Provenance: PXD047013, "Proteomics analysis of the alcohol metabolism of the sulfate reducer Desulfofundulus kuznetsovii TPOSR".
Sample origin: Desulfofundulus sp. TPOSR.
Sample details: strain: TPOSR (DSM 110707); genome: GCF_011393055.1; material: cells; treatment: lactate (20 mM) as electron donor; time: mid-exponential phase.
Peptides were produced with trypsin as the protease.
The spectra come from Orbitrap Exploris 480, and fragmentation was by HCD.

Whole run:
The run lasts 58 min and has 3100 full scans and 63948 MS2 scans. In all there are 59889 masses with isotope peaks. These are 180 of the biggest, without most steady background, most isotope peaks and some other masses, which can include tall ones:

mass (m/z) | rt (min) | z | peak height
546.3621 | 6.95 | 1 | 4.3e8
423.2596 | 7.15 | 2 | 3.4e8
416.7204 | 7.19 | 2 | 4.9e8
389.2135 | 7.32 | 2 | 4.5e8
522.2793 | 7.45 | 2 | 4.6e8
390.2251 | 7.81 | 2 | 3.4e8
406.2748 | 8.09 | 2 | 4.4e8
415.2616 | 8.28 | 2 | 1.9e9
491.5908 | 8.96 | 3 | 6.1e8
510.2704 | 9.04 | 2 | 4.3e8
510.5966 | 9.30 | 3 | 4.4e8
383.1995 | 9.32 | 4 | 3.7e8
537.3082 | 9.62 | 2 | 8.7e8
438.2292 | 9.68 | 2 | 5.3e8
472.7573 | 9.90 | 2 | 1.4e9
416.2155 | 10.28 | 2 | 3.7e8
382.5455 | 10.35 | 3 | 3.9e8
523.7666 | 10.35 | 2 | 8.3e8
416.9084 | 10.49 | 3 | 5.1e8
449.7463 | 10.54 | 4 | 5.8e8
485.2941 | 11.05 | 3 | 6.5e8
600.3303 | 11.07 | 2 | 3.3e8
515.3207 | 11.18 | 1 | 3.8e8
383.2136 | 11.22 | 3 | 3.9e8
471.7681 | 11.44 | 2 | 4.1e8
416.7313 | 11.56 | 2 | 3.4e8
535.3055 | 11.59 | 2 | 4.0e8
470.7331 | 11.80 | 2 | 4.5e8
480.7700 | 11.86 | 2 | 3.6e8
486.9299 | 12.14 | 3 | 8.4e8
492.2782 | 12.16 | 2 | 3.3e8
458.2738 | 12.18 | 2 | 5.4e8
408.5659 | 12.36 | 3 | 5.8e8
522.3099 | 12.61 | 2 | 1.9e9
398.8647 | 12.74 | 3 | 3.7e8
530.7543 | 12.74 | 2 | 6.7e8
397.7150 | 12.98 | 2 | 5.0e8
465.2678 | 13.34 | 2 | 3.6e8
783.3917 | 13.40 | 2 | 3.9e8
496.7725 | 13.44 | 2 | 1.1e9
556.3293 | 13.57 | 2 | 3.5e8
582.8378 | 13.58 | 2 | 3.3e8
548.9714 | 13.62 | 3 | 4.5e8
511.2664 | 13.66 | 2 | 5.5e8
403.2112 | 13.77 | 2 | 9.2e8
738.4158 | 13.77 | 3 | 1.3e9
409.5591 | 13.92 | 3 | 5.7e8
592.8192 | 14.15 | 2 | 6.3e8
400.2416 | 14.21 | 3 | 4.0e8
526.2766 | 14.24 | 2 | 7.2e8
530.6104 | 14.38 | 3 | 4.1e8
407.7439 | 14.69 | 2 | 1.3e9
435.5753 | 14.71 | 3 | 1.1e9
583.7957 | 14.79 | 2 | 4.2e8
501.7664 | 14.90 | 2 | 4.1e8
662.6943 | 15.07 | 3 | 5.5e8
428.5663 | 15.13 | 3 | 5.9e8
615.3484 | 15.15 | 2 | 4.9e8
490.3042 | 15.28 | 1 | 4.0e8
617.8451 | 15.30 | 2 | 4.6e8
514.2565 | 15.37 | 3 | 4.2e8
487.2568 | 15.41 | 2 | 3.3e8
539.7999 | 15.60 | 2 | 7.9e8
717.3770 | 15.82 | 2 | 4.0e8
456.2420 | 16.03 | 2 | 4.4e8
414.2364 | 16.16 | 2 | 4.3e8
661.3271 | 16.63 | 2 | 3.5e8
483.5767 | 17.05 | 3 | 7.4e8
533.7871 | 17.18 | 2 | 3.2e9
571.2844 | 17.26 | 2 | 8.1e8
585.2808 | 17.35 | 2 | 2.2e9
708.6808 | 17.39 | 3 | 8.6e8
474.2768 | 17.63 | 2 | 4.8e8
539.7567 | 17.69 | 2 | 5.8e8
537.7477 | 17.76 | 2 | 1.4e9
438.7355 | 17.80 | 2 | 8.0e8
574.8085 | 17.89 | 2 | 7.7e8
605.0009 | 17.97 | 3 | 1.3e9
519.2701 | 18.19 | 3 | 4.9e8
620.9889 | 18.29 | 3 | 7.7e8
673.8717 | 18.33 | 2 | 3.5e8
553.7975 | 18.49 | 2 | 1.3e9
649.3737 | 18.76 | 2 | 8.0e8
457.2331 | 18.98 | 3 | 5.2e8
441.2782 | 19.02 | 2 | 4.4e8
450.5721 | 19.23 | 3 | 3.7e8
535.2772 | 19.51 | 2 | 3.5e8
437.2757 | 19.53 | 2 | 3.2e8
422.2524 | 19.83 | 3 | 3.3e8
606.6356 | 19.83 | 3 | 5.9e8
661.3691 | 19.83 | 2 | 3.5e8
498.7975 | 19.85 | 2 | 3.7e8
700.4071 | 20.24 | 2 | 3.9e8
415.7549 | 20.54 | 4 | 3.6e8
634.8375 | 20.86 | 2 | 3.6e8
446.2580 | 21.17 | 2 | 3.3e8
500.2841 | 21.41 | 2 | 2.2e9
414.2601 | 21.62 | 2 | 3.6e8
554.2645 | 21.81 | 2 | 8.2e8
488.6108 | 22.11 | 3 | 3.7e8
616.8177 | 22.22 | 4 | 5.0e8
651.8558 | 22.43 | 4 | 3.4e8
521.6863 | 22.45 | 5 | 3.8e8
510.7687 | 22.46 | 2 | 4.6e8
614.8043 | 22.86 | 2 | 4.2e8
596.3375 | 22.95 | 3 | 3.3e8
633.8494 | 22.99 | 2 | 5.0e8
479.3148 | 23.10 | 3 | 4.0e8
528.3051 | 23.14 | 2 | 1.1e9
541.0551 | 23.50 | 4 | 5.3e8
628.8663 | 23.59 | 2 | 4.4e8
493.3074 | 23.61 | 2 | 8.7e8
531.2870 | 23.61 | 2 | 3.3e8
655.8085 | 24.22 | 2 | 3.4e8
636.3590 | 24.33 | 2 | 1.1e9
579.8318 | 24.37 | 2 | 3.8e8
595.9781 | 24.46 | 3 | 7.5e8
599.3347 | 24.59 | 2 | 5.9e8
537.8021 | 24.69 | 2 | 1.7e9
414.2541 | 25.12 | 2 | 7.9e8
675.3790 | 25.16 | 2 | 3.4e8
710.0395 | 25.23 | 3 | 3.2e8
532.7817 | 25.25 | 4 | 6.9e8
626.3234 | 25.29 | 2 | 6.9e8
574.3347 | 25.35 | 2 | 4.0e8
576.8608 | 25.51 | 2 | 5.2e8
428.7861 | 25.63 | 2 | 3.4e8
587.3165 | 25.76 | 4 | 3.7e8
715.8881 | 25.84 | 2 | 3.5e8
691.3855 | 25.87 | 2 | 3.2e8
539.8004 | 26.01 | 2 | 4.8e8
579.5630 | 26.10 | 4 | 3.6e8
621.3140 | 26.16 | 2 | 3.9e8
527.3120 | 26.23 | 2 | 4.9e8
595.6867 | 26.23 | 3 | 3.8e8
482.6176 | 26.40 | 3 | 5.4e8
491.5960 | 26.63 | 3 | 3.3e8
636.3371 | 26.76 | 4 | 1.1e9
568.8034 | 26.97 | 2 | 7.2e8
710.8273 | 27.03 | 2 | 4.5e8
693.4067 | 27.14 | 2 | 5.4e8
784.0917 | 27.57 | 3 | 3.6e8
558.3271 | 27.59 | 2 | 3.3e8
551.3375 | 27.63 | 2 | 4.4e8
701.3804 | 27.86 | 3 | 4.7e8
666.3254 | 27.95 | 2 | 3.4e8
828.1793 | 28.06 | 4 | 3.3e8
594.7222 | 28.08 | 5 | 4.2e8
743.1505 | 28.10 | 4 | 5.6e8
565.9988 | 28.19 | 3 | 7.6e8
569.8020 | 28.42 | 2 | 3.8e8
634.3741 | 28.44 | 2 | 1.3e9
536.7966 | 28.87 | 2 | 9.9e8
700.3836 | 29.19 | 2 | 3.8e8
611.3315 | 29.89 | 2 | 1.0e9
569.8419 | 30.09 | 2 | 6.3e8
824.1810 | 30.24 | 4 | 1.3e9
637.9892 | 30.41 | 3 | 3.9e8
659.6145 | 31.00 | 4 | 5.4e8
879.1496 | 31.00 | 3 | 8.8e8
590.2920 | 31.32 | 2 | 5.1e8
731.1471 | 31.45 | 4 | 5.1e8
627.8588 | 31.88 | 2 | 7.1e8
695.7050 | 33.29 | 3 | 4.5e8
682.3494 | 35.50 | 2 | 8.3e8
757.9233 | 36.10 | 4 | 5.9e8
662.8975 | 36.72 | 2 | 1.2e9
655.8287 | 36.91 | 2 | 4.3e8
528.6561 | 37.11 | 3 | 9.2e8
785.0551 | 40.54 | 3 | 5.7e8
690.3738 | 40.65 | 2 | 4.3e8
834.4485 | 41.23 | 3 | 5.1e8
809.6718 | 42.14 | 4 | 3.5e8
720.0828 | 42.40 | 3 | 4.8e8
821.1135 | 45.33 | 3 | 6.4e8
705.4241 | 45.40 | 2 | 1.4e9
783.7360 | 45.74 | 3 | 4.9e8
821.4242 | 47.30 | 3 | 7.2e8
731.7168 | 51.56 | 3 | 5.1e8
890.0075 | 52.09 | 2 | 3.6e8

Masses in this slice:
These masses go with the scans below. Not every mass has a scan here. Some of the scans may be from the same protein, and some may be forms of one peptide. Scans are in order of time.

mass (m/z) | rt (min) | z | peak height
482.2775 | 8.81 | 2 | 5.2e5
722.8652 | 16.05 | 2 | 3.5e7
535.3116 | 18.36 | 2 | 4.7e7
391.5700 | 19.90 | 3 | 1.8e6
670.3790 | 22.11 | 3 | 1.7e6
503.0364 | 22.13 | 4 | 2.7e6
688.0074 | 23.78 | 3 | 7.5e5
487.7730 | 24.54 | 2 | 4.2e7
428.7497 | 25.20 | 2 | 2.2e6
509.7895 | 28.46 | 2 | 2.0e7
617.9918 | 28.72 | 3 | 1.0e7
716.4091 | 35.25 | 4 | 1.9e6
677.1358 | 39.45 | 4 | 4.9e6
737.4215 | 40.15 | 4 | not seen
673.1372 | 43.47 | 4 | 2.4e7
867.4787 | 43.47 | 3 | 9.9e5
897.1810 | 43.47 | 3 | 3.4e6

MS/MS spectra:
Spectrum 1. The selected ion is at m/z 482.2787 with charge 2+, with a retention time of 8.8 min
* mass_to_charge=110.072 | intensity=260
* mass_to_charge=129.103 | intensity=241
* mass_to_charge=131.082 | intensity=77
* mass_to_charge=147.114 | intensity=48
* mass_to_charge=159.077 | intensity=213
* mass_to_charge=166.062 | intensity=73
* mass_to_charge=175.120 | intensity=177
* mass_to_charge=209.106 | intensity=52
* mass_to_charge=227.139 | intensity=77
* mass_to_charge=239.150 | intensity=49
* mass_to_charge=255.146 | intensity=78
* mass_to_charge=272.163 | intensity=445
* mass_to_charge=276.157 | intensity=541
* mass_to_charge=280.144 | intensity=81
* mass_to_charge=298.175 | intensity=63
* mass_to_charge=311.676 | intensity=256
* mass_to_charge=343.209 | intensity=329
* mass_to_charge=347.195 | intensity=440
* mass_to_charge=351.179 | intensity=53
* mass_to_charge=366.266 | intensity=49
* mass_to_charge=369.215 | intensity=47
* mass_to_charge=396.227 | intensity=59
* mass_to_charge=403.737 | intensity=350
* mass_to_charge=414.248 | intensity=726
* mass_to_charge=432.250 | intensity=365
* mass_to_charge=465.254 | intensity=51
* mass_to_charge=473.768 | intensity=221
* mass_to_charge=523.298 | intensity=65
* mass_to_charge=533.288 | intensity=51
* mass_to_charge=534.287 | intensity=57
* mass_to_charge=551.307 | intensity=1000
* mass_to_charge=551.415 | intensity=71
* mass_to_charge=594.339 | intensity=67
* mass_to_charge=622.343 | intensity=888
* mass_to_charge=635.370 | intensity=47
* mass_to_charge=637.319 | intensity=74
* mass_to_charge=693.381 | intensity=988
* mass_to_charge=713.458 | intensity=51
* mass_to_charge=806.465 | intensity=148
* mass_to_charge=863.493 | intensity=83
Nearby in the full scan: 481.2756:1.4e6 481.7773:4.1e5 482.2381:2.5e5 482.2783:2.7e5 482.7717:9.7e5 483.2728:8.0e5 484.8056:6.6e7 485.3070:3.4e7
Best match: unassigned

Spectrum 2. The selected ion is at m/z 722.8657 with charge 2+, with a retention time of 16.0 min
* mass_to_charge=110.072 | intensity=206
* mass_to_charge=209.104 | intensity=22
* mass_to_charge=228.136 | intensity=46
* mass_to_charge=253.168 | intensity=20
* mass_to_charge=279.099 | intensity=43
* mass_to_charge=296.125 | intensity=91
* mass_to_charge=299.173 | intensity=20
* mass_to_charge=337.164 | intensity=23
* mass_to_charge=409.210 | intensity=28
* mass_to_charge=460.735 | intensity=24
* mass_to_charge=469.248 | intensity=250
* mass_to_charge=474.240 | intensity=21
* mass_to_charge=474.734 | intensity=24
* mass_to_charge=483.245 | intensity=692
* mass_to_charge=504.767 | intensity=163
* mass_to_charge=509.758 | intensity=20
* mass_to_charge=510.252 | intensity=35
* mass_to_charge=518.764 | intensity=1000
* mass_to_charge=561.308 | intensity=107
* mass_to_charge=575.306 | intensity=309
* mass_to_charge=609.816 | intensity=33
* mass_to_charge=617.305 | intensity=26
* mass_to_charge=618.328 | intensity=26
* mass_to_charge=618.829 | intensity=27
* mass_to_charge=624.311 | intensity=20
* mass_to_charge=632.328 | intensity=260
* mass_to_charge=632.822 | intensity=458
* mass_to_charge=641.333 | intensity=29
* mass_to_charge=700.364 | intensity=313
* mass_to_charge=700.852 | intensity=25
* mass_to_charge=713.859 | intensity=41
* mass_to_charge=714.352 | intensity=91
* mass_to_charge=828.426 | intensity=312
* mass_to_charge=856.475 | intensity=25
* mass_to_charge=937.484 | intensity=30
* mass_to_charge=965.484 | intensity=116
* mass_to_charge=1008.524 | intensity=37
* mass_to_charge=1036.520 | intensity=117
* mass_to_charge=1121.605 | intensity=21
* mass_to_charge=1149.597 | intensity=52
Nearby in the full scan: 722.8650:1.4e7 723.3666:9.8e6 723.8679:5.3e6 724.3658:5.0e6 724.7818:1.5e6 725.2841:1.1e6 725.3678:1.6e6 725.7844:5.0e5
Best match: IREVSDQHAINY
Match confidence: 0.99
Source protein: CbiX protein (SAMN02745219_00948, A0A1M6DKB4, Desulfofundulus thermosubterraneus)
Assigned peaks: b9++ = 518.764; b8++ = 483.245; b6 = 700.364; b7 = 828.426; b10++ = 575.306; b11++ = 632.328; imm. H = 110.072; b9 = 1036.520; b8 = 965.484; y2 = 296.125; precursor-NH3++ = 714.352; b10 = 1149.597; int. IN = 228.136; y2-NH3 = 279.099; precursor-H2O++ = 713.859; a9 = 1008.524; b9-NH3++ = 510.252; a8 = 937.484; y3 = 409.210; y5 = 617.305; b8-NH3++ = 474.734; int. QHA = 337.164; int. HA = 209.104; a10 = 1121.605; b8-H2O++ = 474.240; b2-NH3 = 253.168; int. AIN = 299.173; b9-H2O++ = 509.758

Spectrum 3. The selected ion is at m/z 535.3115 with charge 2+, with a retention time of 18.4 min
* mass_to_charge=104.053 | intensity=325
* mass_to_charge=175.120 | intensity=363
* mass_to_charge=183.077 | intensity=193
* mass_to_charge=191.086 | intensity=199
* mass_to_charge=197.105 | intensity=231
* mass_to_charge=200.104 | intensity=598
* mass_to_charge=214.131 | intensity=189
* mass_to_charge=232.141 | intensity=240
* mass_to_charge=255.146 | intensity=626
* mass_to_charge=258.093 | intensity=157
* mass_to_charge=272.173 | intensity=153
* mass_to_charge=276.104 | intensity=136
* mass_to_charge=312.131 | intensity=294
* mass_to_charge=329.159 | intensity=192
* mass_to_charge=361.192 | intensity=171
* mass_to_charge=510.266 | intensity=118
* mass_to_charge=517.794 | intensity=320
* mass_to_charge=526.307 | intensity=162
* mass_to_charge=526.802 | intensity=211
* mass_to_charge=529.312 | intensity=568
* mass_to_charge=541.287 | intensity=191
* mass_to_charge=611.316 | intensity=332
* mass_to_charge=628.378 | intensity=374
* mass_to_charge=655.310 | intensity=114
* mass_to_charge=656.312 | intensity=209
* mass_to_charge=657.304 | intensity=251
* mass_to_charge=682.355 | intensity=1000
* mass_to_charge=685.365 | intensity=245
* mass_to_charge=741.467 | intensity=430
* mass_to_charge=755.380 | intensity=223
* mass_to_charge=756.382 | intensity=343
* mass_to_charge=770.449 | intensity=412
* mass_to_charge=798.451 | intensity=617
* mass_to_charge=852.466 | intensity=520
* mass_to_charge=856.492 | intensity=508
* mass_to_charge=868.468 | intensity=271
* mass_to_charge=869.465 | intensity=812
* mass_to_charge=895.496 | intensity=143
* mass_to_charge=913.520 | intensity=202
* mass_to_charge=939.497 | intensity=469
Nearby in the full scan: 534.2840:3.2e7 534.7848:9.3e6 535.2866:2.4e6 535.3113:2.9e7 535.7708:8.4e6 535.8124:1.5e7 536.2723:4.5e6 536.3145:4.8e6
Best match: GRDLVSGLPR
Match confidence: 0.99
Source protein: a variant or close relative of Cell shape-determining protein MreB (mreB, A0A1M6HPR8, Desulfofundulus thermosubterraneus)
Assigned peaks: y2-NH3 = 255.146; b8 = 798.451; y5 = 529.312; y8 = 856.492; y7 = 741.467; y6 = 628.378; y1 = 175.120; b6-NH3 = 611.316; b3-NH3 = 312.131; b7 = 685.365; b2-NH3 = 197.105; precursor-NH3++ = 526.802; b3 = 329.159; b2 = 214.131; precursor-H2O++ = 526.307; y2 = 272.173; b9 = 895.496
Likely interfering peptide: MSGIATYTAR (2+, m/z 535.77): b3 = 276.104; y4 = 510.266; y6 = 682.355; y8 = 852.466; y9 = 939.497

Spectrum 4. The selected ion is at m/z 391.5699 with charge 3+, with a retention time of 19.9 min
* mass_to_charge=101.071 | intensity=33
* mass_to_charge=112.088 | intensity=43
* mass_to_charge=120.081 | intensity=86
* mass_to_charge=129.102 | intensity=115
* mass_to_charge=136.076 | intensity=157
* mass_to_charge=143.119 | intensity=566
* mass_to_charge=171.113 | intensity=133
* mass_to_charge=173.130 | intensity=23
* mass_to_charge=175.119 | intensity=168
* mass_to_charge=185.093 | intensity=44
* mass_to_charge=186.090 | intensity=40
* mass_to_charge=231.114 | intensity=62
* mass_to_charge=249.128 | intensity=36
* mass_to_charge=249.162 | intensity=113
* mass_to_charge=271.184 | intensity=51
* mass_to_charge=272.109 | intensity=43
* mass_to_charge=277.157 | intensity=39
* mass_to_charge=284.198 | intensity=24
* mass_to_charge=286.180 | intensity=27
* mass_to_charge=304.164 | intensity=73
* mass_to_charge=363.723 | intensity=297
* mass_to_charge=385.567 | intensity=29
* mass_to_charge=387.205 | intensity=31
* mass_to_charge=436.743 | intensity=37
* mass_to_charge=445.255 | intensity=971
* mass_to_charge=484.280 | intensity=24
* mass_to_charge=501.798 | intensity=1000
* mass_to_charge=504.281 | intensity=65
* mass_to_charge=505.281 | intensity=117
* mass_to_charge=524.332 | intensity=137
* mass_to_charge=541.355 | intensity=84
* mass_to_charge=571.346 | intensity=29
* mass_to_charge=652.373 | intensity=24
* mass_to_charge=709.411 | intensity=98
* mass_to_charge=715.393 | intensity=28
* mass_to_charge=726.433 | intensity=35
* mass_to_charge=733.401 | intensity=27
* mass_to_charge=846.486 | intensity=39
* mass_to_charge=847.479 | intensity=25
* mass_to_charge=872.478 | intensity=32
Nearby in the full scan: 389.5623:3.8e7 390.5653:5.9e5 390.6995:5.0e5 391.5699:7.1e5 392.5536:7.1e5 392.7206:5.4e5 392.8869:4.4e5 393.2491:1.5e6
Best match: GLLYGQPLRR
Match confidence: 0.99
Source protein: DUF7680 domain-containing protein (SAMN02745219_00715, A0A1M6CPZ3, Desulfofundulus thermosubterraneus)
Assigned peaks: y8++ = 501.798; y7++ = 445.255; a2 = 143.119; y6++ = 363.723; y1 = 175.119; imm. Y = 136.076; y4-NH3 = 524.332; b2 = 171.113; int. LY-CO = 249.162; y6-NH3 = 709.411; y4 = 541.355; b5 = 504.281; y4++ = 271.184; imm. R-NH3 = 112.088; int. LY = 277.157; y7-NH3++ = 436.743; y6 = 726.433; imm. Q = 101.071; y7-NH3 = 872.478; precursor-H2O+++ = 385.567; b3 = 284.198

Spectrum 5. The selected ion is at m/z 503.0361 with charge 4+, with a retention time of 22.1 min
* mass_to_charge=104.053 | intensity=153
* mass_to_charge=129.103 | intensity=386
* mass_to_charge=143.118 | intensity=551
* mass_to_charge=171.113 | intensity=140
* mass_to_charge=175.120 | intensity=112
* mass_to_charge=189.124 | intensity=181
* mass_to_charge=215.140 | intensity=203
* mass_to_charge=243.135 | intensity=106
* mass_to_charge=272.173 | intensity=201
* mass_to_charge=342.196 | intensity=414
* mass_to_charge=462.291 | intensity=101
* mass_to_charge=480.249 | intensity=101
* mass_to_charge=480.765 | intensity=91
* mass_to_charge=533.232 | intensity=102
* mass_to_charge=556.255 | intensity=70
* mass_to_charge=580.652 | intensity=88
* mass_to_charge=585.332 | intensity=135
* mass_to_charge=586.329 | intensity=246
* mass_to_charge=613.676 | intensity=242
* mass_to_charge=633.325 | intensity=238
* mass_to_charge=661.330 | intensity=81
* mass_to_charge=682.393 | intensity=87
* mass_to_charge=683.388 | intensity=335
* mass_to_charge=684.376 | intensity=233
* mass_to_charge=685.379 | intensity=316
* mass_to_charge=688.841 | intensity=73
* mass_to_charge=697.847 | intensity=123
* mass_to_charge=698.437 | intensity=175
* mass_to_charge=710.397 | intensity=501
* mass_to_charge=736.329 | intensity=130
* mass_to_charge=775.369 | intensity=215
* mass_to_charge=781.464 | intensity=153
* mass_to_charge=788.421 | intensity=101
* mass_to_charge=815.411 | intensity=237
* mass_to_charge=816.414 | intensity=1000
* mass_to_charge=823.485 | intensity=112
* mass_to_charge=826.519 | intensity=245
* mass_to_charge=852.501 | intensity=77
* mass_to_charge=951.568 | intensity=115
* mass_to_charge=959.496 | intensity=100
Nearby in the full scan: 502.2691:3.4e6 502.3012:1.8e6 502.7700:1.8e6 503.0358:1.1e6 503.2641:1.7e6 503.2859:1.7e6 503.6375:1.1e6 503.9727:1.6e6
Best match: GIVLREPSVVAINKENS[Formyl]R
Match confidence: 0.85
Next best: something else (0.15)
Source protein: a variant or close relative of Cell shape-determining protein MreB (mreB, A0A1M6HPR8, Desulfofundulus thermosubterraneus)
Assigned peaks: a2 = 143.118; y16+++ = 613.676; y6 = 775.369; b2 = 171.113; b9 = 951.568; y1 = 175.120; y4 = 533.232; y8++ = 480.249; y8 = 959.496; y15+++ = 580.652; y5 = 661.330; b8 = 852.501

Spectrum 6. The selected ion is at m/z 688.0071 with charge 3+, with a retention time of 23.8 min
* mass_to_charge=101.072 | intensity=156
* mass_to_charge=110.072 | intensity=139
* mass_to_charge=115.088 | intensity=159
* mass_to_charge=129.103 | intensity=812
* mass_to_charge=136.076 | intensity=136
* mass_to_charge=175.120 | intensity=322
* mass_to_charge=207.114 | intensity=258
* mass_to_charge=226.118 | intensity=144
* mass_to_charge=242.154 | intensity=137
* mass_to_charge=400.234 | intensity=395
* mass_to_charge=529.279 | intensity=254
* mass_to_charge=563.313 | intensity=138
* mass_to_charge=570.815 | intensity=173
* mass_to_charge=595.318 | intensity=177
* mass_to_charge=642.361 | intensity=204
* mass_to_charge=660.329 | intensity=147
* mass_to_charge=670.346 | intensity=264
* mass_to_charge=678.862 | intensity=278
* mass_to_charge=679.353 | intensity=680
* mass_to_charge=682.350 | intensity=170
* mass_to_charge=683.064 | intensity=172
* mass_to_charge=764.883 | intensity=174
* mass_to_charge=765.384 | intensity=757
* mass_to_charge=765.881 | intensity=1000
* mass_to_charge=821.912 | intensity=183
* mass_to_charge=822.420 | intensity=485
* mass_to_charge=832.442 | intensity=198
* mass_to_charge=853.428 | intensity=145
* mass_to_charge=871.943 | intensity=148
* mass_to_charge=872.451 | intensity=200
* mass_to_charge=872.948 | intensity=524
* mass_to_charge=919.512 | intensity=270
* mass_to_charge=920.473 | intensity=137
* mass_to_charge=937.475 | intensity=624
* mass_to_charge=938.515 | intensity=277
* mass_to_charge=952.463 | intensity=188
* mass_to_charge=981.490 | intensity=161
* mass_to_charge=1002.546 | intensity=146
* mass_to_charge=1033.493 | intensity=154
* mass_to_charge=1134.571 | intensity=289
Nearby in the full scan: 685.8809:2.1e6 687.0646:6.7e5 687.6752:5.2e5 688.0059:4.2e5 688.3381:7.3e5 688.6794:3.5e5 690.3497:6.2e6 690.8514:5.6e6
Best match: no confident match

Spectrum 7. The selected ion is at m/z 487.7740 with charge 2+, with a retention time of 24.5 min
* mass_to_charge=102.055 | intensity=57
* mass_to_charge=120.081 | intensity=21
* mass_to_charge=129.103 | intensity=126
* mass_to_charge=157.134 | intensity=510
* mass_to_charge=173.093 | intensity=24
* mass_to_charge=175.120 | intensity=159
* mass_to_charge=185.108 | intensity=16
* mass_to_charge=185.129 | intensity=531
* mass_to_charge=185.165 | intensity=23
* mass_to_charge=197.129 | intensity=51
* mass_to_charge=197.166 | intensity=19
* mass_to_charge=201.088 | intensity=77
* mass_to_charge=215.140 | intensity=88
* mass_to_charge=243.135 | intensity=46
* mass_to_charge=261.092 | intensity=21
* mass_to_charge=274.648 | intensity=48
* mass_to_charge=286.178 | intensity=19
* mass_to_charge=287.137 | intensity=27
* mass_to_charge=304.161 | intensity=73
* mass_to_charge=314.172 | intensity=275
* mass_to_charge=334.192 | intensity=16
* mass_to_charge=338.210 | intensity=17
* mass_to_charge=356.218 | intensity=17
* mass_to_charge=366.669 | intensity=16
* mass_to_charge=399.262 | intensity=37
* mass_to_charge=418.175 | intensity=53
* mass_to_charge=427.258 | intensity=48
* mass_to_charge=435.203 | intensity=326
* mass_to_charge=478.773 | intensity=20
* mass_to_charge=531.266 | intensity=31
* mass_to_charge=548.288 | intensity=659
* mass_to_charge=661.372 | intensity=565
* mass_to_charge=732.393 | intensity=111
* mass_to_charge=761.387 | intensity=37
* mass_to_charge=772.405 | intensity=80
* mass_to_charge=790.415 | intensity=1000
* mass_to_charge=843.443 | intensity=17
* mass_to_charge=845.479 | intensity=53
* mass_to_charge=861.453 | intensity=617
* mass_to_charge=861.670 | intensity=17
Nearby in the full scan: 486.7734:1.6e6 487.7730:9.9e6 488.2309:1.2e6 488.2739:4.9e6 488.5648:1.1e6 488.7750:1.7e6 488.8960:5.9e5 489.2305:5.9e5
Best match: LAEIIMER
Match confidence: 0.99
Source protein: CbiX protein (SAMN02745219_00948, A0A1M6DKB4, Desulfofundulus thermosubterraneus)
Assigned peaks: y6 = 790.415; y4 = 548.288; y7 = 861.453; y5 = 661.372; b2 = 185.129; a2 = 157.134; y3 = 435.203; b3 = 314.172; y1 = 175.120; int. EI-CO = 215.140; y6-H2O = 772.405; int. AE = 201.088; y2 = 304.161; imm. E = 102.055; y3-NH3 = 418.175; y4++ = 274.648; b4 = 427.258; int. EI = 243.135; a4 = 399.262; y4-NH3 = 531.266; y2-NH3 = 287.137; int. AE-CO = 173.093; int. ME = 261.092; a3 = 286.178; int. EII-H2O = 338.210; int. EII = 356.218; y7-H2O = 843.443

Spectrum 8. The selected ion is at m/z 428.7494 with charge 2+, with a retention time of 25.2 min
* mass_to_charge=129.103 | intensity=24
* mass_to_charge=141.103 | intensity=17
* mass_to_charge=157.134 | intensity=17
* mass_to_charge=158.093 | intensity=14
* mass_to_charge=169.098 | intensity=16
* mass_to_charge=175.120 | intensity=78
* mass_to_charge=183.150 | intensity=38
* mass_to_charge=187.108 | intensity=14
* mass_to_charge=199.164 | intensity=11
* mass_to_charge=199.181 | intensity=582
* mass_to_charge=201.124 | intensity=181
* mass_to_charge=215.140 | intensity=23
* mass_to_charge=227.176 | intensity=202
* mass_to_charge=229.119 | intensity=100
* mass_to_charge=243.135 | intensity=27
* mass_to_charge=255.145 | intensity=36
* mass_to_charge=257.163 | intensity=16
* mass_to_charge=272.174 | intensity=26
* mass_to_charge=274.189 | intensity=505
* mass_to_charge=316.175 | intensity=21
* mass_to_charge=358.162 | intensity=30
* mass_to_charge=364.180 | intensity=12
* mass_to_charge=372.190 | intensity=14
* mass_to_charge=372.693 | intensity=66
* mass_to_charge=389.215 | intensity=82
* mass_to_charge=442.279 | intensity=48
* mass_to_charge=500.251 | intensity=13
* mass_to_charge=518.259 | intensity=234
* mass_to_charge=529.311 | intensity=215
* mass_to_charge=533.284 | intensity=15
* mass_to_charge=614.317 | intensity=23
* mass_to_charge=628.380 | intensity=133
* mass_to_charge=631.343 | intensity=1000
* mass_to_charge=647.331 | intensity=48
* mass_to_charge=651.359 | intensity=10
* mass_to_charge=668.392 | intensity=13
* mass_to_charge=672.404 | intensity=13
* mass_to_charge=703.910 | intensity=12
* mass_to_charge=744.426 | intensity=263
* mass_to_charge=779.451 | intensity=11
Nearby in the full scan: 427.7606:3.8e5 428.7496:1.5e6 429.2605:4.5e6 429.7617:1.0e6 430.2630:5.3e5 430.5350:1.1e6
Relative to scan 3, the neutral mass is about 213.12 Da lighter. Shared peaks include that scan's y1, y2, y5 and y6.
Best match: DLVSGLPR
Match confidence: 0.99
Source protein: a variant or close relative of Cell shape-determining protein MreB (mreB, A0A1M6HPR8, Desulfofundulus thermosubterraneus)
Assigned peaks: y5 = 529.311; a2 = 201.124; y6 = 628.380; b2 = 229.119; y1 = 175.120; y4 = 442.279; y2-NH3 = 255.145; y2 = 272.174; y1-NH3 = 158.093

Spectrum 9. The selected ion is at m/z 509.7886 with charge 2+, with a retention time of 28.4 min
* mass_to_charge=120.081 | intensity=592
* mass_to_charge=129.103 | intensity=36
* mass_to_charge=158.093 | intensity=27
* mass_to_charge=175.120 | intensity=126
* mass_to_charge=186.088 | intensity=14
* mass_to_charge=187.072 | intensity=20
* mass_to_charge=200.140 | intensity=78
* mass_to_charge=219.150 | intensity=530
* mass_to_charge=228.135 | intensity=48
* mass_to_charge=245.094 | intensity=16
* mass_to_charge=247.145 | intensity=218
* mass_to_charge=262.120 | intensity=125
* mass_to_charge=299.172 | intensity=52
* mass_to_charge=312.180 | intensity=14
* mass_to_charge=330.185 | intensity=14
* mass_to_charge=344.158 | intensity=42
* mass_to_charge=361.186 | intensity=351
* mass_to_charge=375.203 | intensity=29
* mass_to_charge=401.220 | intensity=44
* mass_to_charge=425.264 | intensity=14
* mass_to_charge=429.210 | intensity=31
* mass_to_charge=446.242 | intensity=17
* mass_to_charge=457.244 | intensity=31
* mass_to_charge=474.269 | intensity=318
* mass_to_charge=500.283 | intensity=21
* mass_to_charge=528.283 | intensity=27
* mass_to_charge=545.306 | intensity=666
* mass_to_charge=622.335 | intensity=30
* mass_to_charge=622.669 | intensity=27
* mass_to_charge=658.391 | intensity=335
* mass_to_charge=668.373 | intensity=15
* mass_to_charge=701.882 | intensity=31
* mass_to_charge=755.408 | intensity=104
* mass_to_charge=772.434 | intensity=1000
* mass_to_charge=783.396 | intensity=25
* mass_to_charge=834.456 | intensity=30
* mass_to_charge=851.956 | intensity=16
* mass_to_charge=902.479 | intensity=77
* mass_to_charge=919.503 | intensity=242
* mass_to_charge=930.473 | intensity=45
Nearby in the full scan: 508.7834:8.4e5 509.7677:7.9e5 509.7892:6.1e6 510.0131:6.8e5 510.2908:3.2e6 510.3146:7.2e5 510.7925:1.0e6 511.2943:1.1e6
Best match: VFNLAIGER
Match confidence: 0.99
Source protein: Cell shape-determining protein MreB (mreB, A0A1M6HPR8, Desulfofundulus thermosubterraneus)
Assigned peaks: y7 = 772.434; b5 = 545.306; imm. F = 120.081; a2 = 219.150; b3 = 361.186; b6 = 658.391; b4 = 474.269; y8 = 919.503; b2 = 247.145; y1 = 175.120; int. FN = 262.120; y7-NH3 = 755.408; int. NL-CO = 200.140; y8-NH3 = 902.479; int. NLA = 299.172; int. NL = 228.135; b3-NH3 = 344.158; b4-NH3 = 457.244; int. FNL = 375.203; y1-NH3 = 158.093; b5-NH3 = 528.283; int. GE = 187.072; int. FNLA = 446.242

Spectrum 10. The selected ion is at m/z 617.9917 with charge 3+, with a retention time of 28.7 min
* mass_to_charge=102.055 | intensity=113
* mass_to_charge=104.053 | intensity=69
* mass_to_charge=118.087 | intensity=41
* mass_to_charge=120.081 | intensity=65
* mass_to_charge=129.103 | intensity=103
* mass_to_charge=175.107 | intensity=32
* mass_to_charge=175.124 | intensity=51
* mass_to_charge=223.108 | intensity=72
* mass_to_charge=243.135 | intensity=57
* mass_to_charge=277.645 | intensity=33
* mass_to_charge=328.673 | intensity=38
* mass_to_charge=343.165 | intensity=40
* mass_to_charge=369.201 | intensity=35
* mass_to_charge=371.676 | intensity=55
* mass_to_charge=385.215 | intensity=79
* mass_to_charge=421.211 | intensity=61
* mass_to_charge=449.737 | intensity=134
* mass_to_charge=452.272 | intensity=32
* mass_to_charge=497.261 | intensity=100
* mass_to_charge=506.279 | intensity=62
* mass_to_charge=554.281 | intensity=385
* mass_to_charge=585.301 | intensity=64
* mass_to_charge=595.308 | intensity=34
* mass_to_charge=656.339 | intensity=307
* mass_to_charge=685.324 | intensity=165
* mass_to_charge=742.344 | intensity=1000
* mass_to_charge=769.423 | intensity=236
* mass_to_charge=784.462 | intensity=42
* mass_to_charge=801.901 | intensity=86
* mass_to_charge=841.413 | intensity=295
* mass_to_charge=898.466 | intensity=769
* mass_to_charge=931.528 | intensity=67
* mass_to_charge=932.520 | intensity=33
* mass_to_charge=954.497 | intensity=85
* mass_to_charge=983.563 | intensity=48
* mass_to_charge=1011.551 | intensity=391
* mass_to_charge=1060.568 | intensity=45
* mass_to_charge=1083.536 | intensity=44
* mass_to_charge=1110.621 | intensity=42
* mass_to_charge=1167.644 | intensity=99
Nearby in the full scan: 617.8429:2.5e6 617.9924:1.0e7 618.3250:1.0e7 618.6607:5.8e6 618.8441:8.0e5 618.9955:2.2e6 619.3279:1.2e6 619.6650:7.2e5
Best match: none found

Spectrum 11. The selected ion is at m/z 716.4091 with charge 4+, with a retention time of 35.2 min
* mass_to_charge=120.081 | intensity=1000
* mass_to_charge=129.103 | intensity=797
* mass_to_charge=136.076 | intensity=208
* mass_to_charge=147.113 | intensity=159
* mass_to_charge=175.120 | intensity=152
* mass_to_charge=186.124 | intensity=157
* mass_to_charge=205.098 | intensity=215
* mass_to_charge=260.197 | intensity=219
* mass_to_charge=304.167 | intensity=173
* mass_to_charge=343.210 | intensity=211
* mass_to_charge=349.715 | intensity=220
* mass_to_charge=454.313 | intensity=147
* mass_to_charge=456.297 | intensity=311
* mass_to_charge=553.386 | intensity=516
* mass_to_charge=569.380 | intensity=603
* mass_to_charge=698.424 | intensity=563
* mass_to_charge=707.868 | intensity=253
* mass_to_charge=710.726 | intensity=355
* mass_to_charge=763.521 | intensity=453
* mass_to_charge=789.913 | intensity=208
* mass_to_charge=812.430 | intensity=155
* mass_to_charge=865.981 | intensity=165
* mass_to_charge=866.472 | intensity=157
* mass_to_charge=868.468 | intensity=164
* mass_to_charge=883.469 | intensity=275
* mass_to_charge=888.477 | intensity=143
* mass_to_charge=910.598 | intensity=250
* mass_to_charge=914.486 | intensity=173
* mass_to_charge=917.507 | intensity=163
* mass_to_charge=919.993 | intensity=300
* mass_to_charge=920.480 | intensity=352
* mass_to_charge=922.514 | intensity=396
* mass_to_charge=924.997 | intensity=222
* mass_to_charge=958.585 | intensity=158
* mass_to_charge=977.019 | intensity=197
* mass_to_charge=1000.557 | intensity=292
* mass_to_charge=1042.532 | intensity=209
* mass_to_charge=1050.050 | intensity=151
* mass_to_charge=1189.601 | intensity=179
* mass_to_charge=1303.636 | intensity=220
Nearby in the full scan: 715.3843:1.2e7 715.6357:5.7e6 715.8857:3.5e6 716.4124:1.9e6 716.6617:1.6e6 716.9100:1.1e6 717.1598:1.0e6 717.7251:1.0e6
Best match: RVVVVPLFLSQGVHM[Oxidation]KEDIPEILAR at M+1
Match confidence: 0.65
Next best: RVVVVPLFLSQ[Deamidated]GVHM[Oxidation]KEDIPEILAR (0.20); something else (0.15)
Deamidation and a 13C precursor both add about 1 Da.
Source protein: CbiX protein (SAMN02745219_00948, A0A1M6DKB4, Desulfofundulus thermosubterraneus)
Assigned peaks for the leading candidate: imm. F = 120.081; y6 = 698.424; b5 = 553.386; b7 = 763.521; y16++ = 919.993; b8 = 910.598; y6++ = 349.715; y14++ = 812.430; y1 = 175.120; y18++ = 1050.050; b4 = 454.313

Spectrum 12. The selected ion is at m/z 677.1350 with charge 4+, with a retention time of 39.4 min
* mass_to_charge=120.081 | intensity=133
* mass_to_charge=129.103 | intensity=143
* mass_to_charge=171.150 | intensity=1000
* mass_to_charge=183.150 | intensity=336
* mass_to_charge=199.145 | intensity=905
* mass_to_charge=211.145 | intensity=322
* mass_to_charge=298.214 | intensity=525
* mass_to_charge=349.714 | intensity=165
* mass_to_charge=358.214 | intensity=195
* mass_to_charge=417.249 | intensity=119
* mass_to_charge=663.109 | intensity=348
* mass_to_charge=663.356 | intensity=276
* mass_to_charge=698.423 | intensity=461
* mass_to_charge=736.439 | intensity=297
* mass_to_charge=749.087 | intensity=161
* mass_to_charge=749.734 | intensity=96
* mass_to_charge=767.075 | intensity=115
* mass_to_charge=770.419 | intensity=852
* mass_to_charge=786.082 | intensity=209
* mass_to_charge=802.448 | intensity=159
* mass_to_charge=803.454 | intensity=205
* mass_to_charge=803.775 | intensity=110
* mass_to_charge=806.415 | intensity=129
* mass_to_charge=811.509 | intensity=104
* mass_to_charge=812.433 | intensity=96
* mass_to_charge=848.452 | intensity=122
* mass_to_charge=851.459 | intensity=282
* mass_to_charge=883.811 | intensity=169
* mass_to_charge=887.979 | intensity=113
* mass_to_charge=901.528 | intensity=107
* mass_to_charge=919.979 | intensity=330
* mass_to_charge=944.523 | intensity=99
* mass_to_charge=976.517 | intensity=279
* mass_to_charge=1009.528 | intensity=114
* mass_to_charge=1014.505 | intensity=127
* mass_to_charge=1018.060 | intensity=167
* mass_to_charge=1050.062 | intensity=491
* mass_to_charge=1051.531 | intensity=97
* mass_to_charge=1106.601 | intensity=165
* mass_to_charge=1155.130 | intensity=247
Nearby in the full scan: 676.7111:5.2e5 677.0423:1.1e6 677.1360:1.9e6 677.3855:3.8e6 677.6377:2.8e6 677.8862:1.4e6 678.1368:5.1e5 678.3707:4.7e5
Best match: VVVVPLFLSQGVHM[Oxidation]KEDIPEILAR
Match confidence: 0.90
Source protein: CbiX protein (SAMN02745219_00948, A0A1M6DKB4, Desulfofundulus thermosubterraneus)
Assigned peaks: a2 = 171.150; b2 = 199.145; y20+++ = 770.419; b3 = 298.214; y18++ = 1050.062; y6 = 698.423; int. PL-CO = 183.150; y16++ = 919.979; int. PL = 211.145; y17++ = 976.517; y20++ = 1155.130; int. PLF = 358.214; y18-CH4SO++ = 1018.060; y19++ = 1106.601; y6++ = 349.714; imm. F = 120.081; y16-CH4SO++ = 887.979; y7 = 811.509; y17-CH4SO++ = 944.523; y14++ = 812.433

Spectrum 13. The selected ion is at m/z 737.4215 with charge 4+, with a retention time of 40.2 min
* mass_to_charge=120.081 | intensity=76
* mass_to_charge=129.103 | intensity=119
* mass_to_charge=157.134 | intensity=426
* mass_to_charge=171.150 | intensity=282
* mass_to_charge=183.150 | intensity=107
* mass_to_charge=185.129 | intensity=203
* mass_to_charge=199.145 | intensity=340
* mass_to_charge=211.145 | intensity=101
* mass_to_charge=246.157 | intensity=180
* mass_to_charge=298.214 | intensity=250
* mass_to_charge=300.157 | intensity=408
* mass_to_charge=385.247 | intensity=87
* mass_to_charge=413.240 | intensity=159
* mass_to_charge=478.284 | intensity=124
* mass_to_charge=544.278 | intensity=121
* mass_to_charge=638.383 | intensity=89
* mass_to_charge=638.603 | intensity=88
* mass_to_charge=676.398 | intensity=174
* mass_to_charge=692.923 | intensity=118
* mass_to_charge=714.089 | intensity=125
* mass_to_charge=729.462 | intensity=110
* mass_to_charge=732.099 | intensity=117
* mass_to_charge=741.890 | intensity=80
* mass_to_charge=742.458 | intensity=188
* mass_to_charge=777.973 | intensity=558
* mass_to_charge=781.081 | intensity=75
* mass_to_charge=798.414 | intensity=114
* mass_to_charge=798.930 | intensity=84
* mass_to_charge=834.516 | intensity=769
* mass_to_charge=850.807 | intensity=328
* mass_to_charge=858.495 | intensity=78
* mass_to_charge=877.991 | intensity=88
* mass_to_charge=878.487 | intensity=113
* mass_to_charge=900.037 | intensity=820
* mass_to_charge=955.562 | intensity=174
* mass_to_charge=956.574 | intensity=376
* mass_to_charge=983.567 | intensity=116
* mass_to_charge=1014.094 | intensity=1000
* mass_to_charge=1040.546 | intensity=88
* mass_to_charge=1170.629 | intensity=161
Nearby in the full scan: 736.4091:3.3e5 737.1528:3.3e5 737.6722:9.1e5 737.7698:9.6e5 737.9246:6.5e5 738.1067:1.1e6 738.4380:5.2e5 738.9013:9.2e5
Relative to scan 12, the neutral mass is about 241.15 Da heavier. The peaks in common include scan 12's b2 and b3. Shifted by that mass, divided by the ion's charge: scan 12's y16++ to 1040.546 (y18++ here), y18++ to 1170.629 (y20++ here), y20+++ to 850.807 (y22+++ here).
Best match: VVVVPLFLSQGVHMKEDIPEILAREK
Match confidence: 0.90
Source protein: CbiX protein (SAMN02745219_00948, A0A1M6DKB4, Desulfofundulus thermosubterraneus)
Assigned peaks: b2 = 199.145; y22+++ = 850.807; a2 = 171.150; b3 = 298.214; y8 = 955.562; y20++ = 1170.629; y8++ = 478.284; y1-H2O = 129.103; y6 = 729.462; y18++ = 1040.546; imm. F = 120.081

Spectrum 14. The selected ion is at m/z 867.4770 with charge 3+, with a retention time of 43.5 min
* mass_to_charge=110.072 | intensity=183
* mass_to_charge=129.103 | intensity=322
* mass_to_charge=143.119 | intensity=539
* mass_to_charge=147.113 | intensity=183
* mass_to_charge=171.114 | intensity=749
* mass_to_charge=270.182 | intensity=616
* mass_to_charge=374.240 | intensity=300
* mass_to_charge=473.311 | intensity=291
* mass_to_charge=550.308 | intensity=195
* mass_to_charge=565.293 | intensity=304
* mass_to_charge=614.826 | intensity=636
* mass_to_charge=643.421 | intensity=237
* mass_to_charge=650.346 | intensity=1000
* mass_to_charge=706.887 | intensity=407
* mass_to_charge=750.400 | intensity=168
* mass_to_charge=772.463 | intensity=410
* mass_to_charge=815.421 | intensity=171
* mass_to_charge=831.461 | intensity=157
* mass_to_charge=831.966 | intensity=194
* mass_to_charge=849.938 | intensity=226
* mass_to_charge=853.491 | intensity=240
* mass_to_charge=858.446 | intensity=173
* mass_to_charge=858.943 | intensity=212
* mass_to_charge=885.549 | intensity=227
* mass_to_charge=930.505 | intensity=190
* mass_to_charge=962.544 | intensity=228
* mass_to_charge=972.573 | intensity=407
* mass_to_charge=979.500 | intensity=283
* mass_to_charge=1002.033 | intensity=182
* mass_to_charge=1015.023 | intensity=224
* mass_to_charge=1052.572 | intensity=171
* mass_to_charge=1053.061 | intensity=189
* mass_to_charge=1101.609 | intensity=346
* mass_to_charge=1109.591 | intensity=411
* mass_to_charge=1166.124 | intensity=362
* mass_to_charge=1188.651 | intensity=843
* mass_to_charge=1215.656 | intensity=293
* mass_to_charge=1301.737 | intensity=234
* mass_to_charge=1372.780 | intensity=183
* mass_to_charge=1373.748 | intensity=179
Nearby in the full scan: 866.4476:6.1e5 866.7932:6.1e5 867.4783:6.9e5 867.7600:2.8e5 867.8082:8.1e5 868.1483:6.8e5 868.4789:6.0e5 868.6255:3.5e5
Best match: AVVINTHQVHEAISESLEAVVGAVK
Match confidence: 0.99
Source protein: Cell shape-determining protein MreB (mreB, A0A1M6HPR8, Desulfofundulus thermosubterraneus)
Assigned peaks: b12++ = 650.346; y12 = 1188.651; b2 = 171.114; b11++ = 614.826; b3 = 270.182; a2 = 143.119; y21++ = 1109.591; y8 = 772.463; y10 = 972.573; b13++ = 706.887; y22++ = 1166.124; y11 = 1101.609; y1-H2O = 129.103; y4 = 374.240; y23++ = 1215.656; y5 = 473.311; b18++ = 979.500; y7 = 643.421; y13 = 1301.737; b9 = 962.544; y9 = 885.549; b16-NH3++ = 849.938; b19++ = 1015.023; b16++ isotope = 858.943; b10++ = 550.308; imm. H = 110.072; y1 = 147.113; y14 = 1372.780; y19++ = 1002.033; b16++ = 858.446; y20++ = 1052.572; b14++ = 750.400

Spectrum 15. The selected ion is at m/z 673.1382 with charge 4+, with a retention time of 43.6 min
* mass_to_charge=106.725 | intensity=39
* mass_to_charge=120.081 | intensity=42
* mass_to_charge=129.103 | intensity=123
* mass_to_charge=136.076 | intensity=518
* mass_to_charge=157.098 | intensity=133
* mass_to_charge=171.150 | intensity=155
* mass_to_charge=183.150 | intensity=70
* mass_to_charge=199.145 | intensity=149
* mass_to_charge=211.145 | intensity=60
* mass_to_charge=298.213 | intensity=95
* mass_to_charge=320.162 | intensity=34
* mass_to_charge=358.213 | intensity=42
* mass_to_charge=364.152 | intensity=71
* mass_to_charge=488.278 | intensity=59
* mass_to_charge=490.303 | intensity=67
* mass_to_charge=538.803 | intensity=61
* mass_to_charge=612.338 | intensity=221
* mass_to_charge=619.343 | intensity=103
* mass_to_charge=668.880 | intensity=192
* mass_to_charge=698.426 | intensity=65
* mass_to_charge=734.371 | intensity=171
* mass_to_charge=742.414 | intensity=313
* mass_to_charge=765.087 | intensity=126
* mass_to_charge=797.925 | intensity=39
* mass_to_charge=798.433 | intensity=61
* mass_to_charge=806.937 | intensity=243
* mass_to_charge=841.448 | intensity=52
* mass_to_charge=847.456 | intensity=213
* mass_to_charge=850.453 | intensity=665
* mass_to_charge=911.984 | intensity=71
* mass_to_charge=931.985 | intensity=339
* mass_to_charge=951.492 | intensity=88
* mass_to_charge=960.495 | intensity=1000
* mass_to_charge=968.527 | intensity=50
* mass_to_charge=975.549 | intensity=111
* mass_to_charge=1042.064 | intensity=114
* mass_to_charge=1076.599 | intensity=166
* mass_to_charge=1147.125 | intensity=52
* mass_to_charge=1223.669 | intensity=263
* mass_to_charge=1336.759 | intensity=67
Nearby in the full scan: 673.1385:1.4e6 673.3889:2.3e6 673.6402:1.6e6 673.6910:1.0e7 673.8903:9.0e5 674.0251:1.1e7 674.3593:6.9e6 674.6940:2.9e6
Against scan 12, this peptide measures about 15.99 Da lighter. Shared peaks include that scan's b2, b3 and y6. Moved by the same mass, divided by the ion's charge: that scan's y16++ to 911.984, y17++ to 968.527, y18++ to 1042.064, y20++ to 1147.125, y20+++ to 765.087.
Best match: VVVVPLFLSQGVHMKEDIPEILAR
Match confidence: 0.90
Source protein: CbiX protein (SAMN02745219_00948, A0A1M6DKB4, Desulfofundulus thermosubterraneus)
Assigned peaks: precursor-NH3++++ = 668.880; a2 = 171.150; b2 = 199.145; y20+++ = 765.087; y18++ = 1042.064; b3 = 298.213; y16++ = 911.984; y6 = 698.426; y20++ = 1147.125; y17++ = 968.527; imm. F = 120.081

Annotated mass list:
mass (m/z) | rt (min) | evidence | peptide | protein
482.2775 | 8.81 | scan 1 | unknown | -
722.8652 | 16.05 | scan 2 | IREVSDQHAINY | CbiX protein (A0A1M6DKB4)
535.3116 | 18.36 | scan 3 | GRDLVSGLPR | a variant or close relative of mreB
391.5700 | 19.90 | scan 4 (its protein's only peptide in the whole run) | GLLYGQPLRR | DUF7680 domain-containing protein (A0A1M6CPZ3) (rests on one peptide)
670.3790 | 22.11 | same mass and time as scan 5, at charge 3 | GIVLREPSVVAINKENS[Formyl]R | a variant or close relative of mreB
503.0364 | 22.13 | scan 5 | GIVLREPSVVAINKENS[Formyl]R | a variant or close relative of mreB
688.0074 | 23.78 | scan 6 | unknown | -
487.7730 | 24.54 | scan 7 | LAEIIMER | CbiX protein (A0A1M6DKB4)
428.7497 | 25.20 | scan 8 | DLVSGLPR | a variant or close relative of mreB
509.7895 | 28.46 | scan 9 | VFNLAIGER | mreB
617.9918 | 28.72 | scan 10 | unknown | -
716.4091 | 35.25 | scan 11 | RVVVVPLFLSQGVHM[Oxidation]KEDIPEILAR at M+1 (uncertain) | CbiX protein (A0A1M6DKB4)
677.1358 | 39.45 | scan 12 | VVVVPLFLSQGVHM[Oxidation]KEDIPEILAR | CbiX protein (A0A1M6DKB4)
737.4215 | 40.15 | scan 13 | VVVVPLFLSQGVHMKEDIPEILAREK | CbiX protein (A0A1M6DKB4)
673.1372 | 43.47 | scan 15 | VVVVPLFLSQGVHMKEDIPEILAR | CbiX protein (A0A1M6DKB4)
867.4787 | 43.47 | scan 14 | AVVINTHQVHEAISESLEAVVGAVK | mreB
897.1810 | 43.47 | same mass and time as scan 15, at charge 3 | VVVVPLFLSQGVHMKEDIPEILAR | CbiX protein (A0A1M6DKB4)

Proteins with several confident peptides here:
- Scans 2, 7, 11, 12, 13 and 15: 5 peptides of CbiX protein (SAMN02745219_00948, A0A1M6DKB4, Desulfofundulus thermosubterraneus). These scans cover residues 63-89 and 109-128 of its 128 residues.
- Scans 3, 5, 8, 9 and 14: 5 peptides of Cell shape-determining protein MreB (mreB, A0A1M6HPR8, Desulfofundulus thermosubterraneus) or of its close relatives.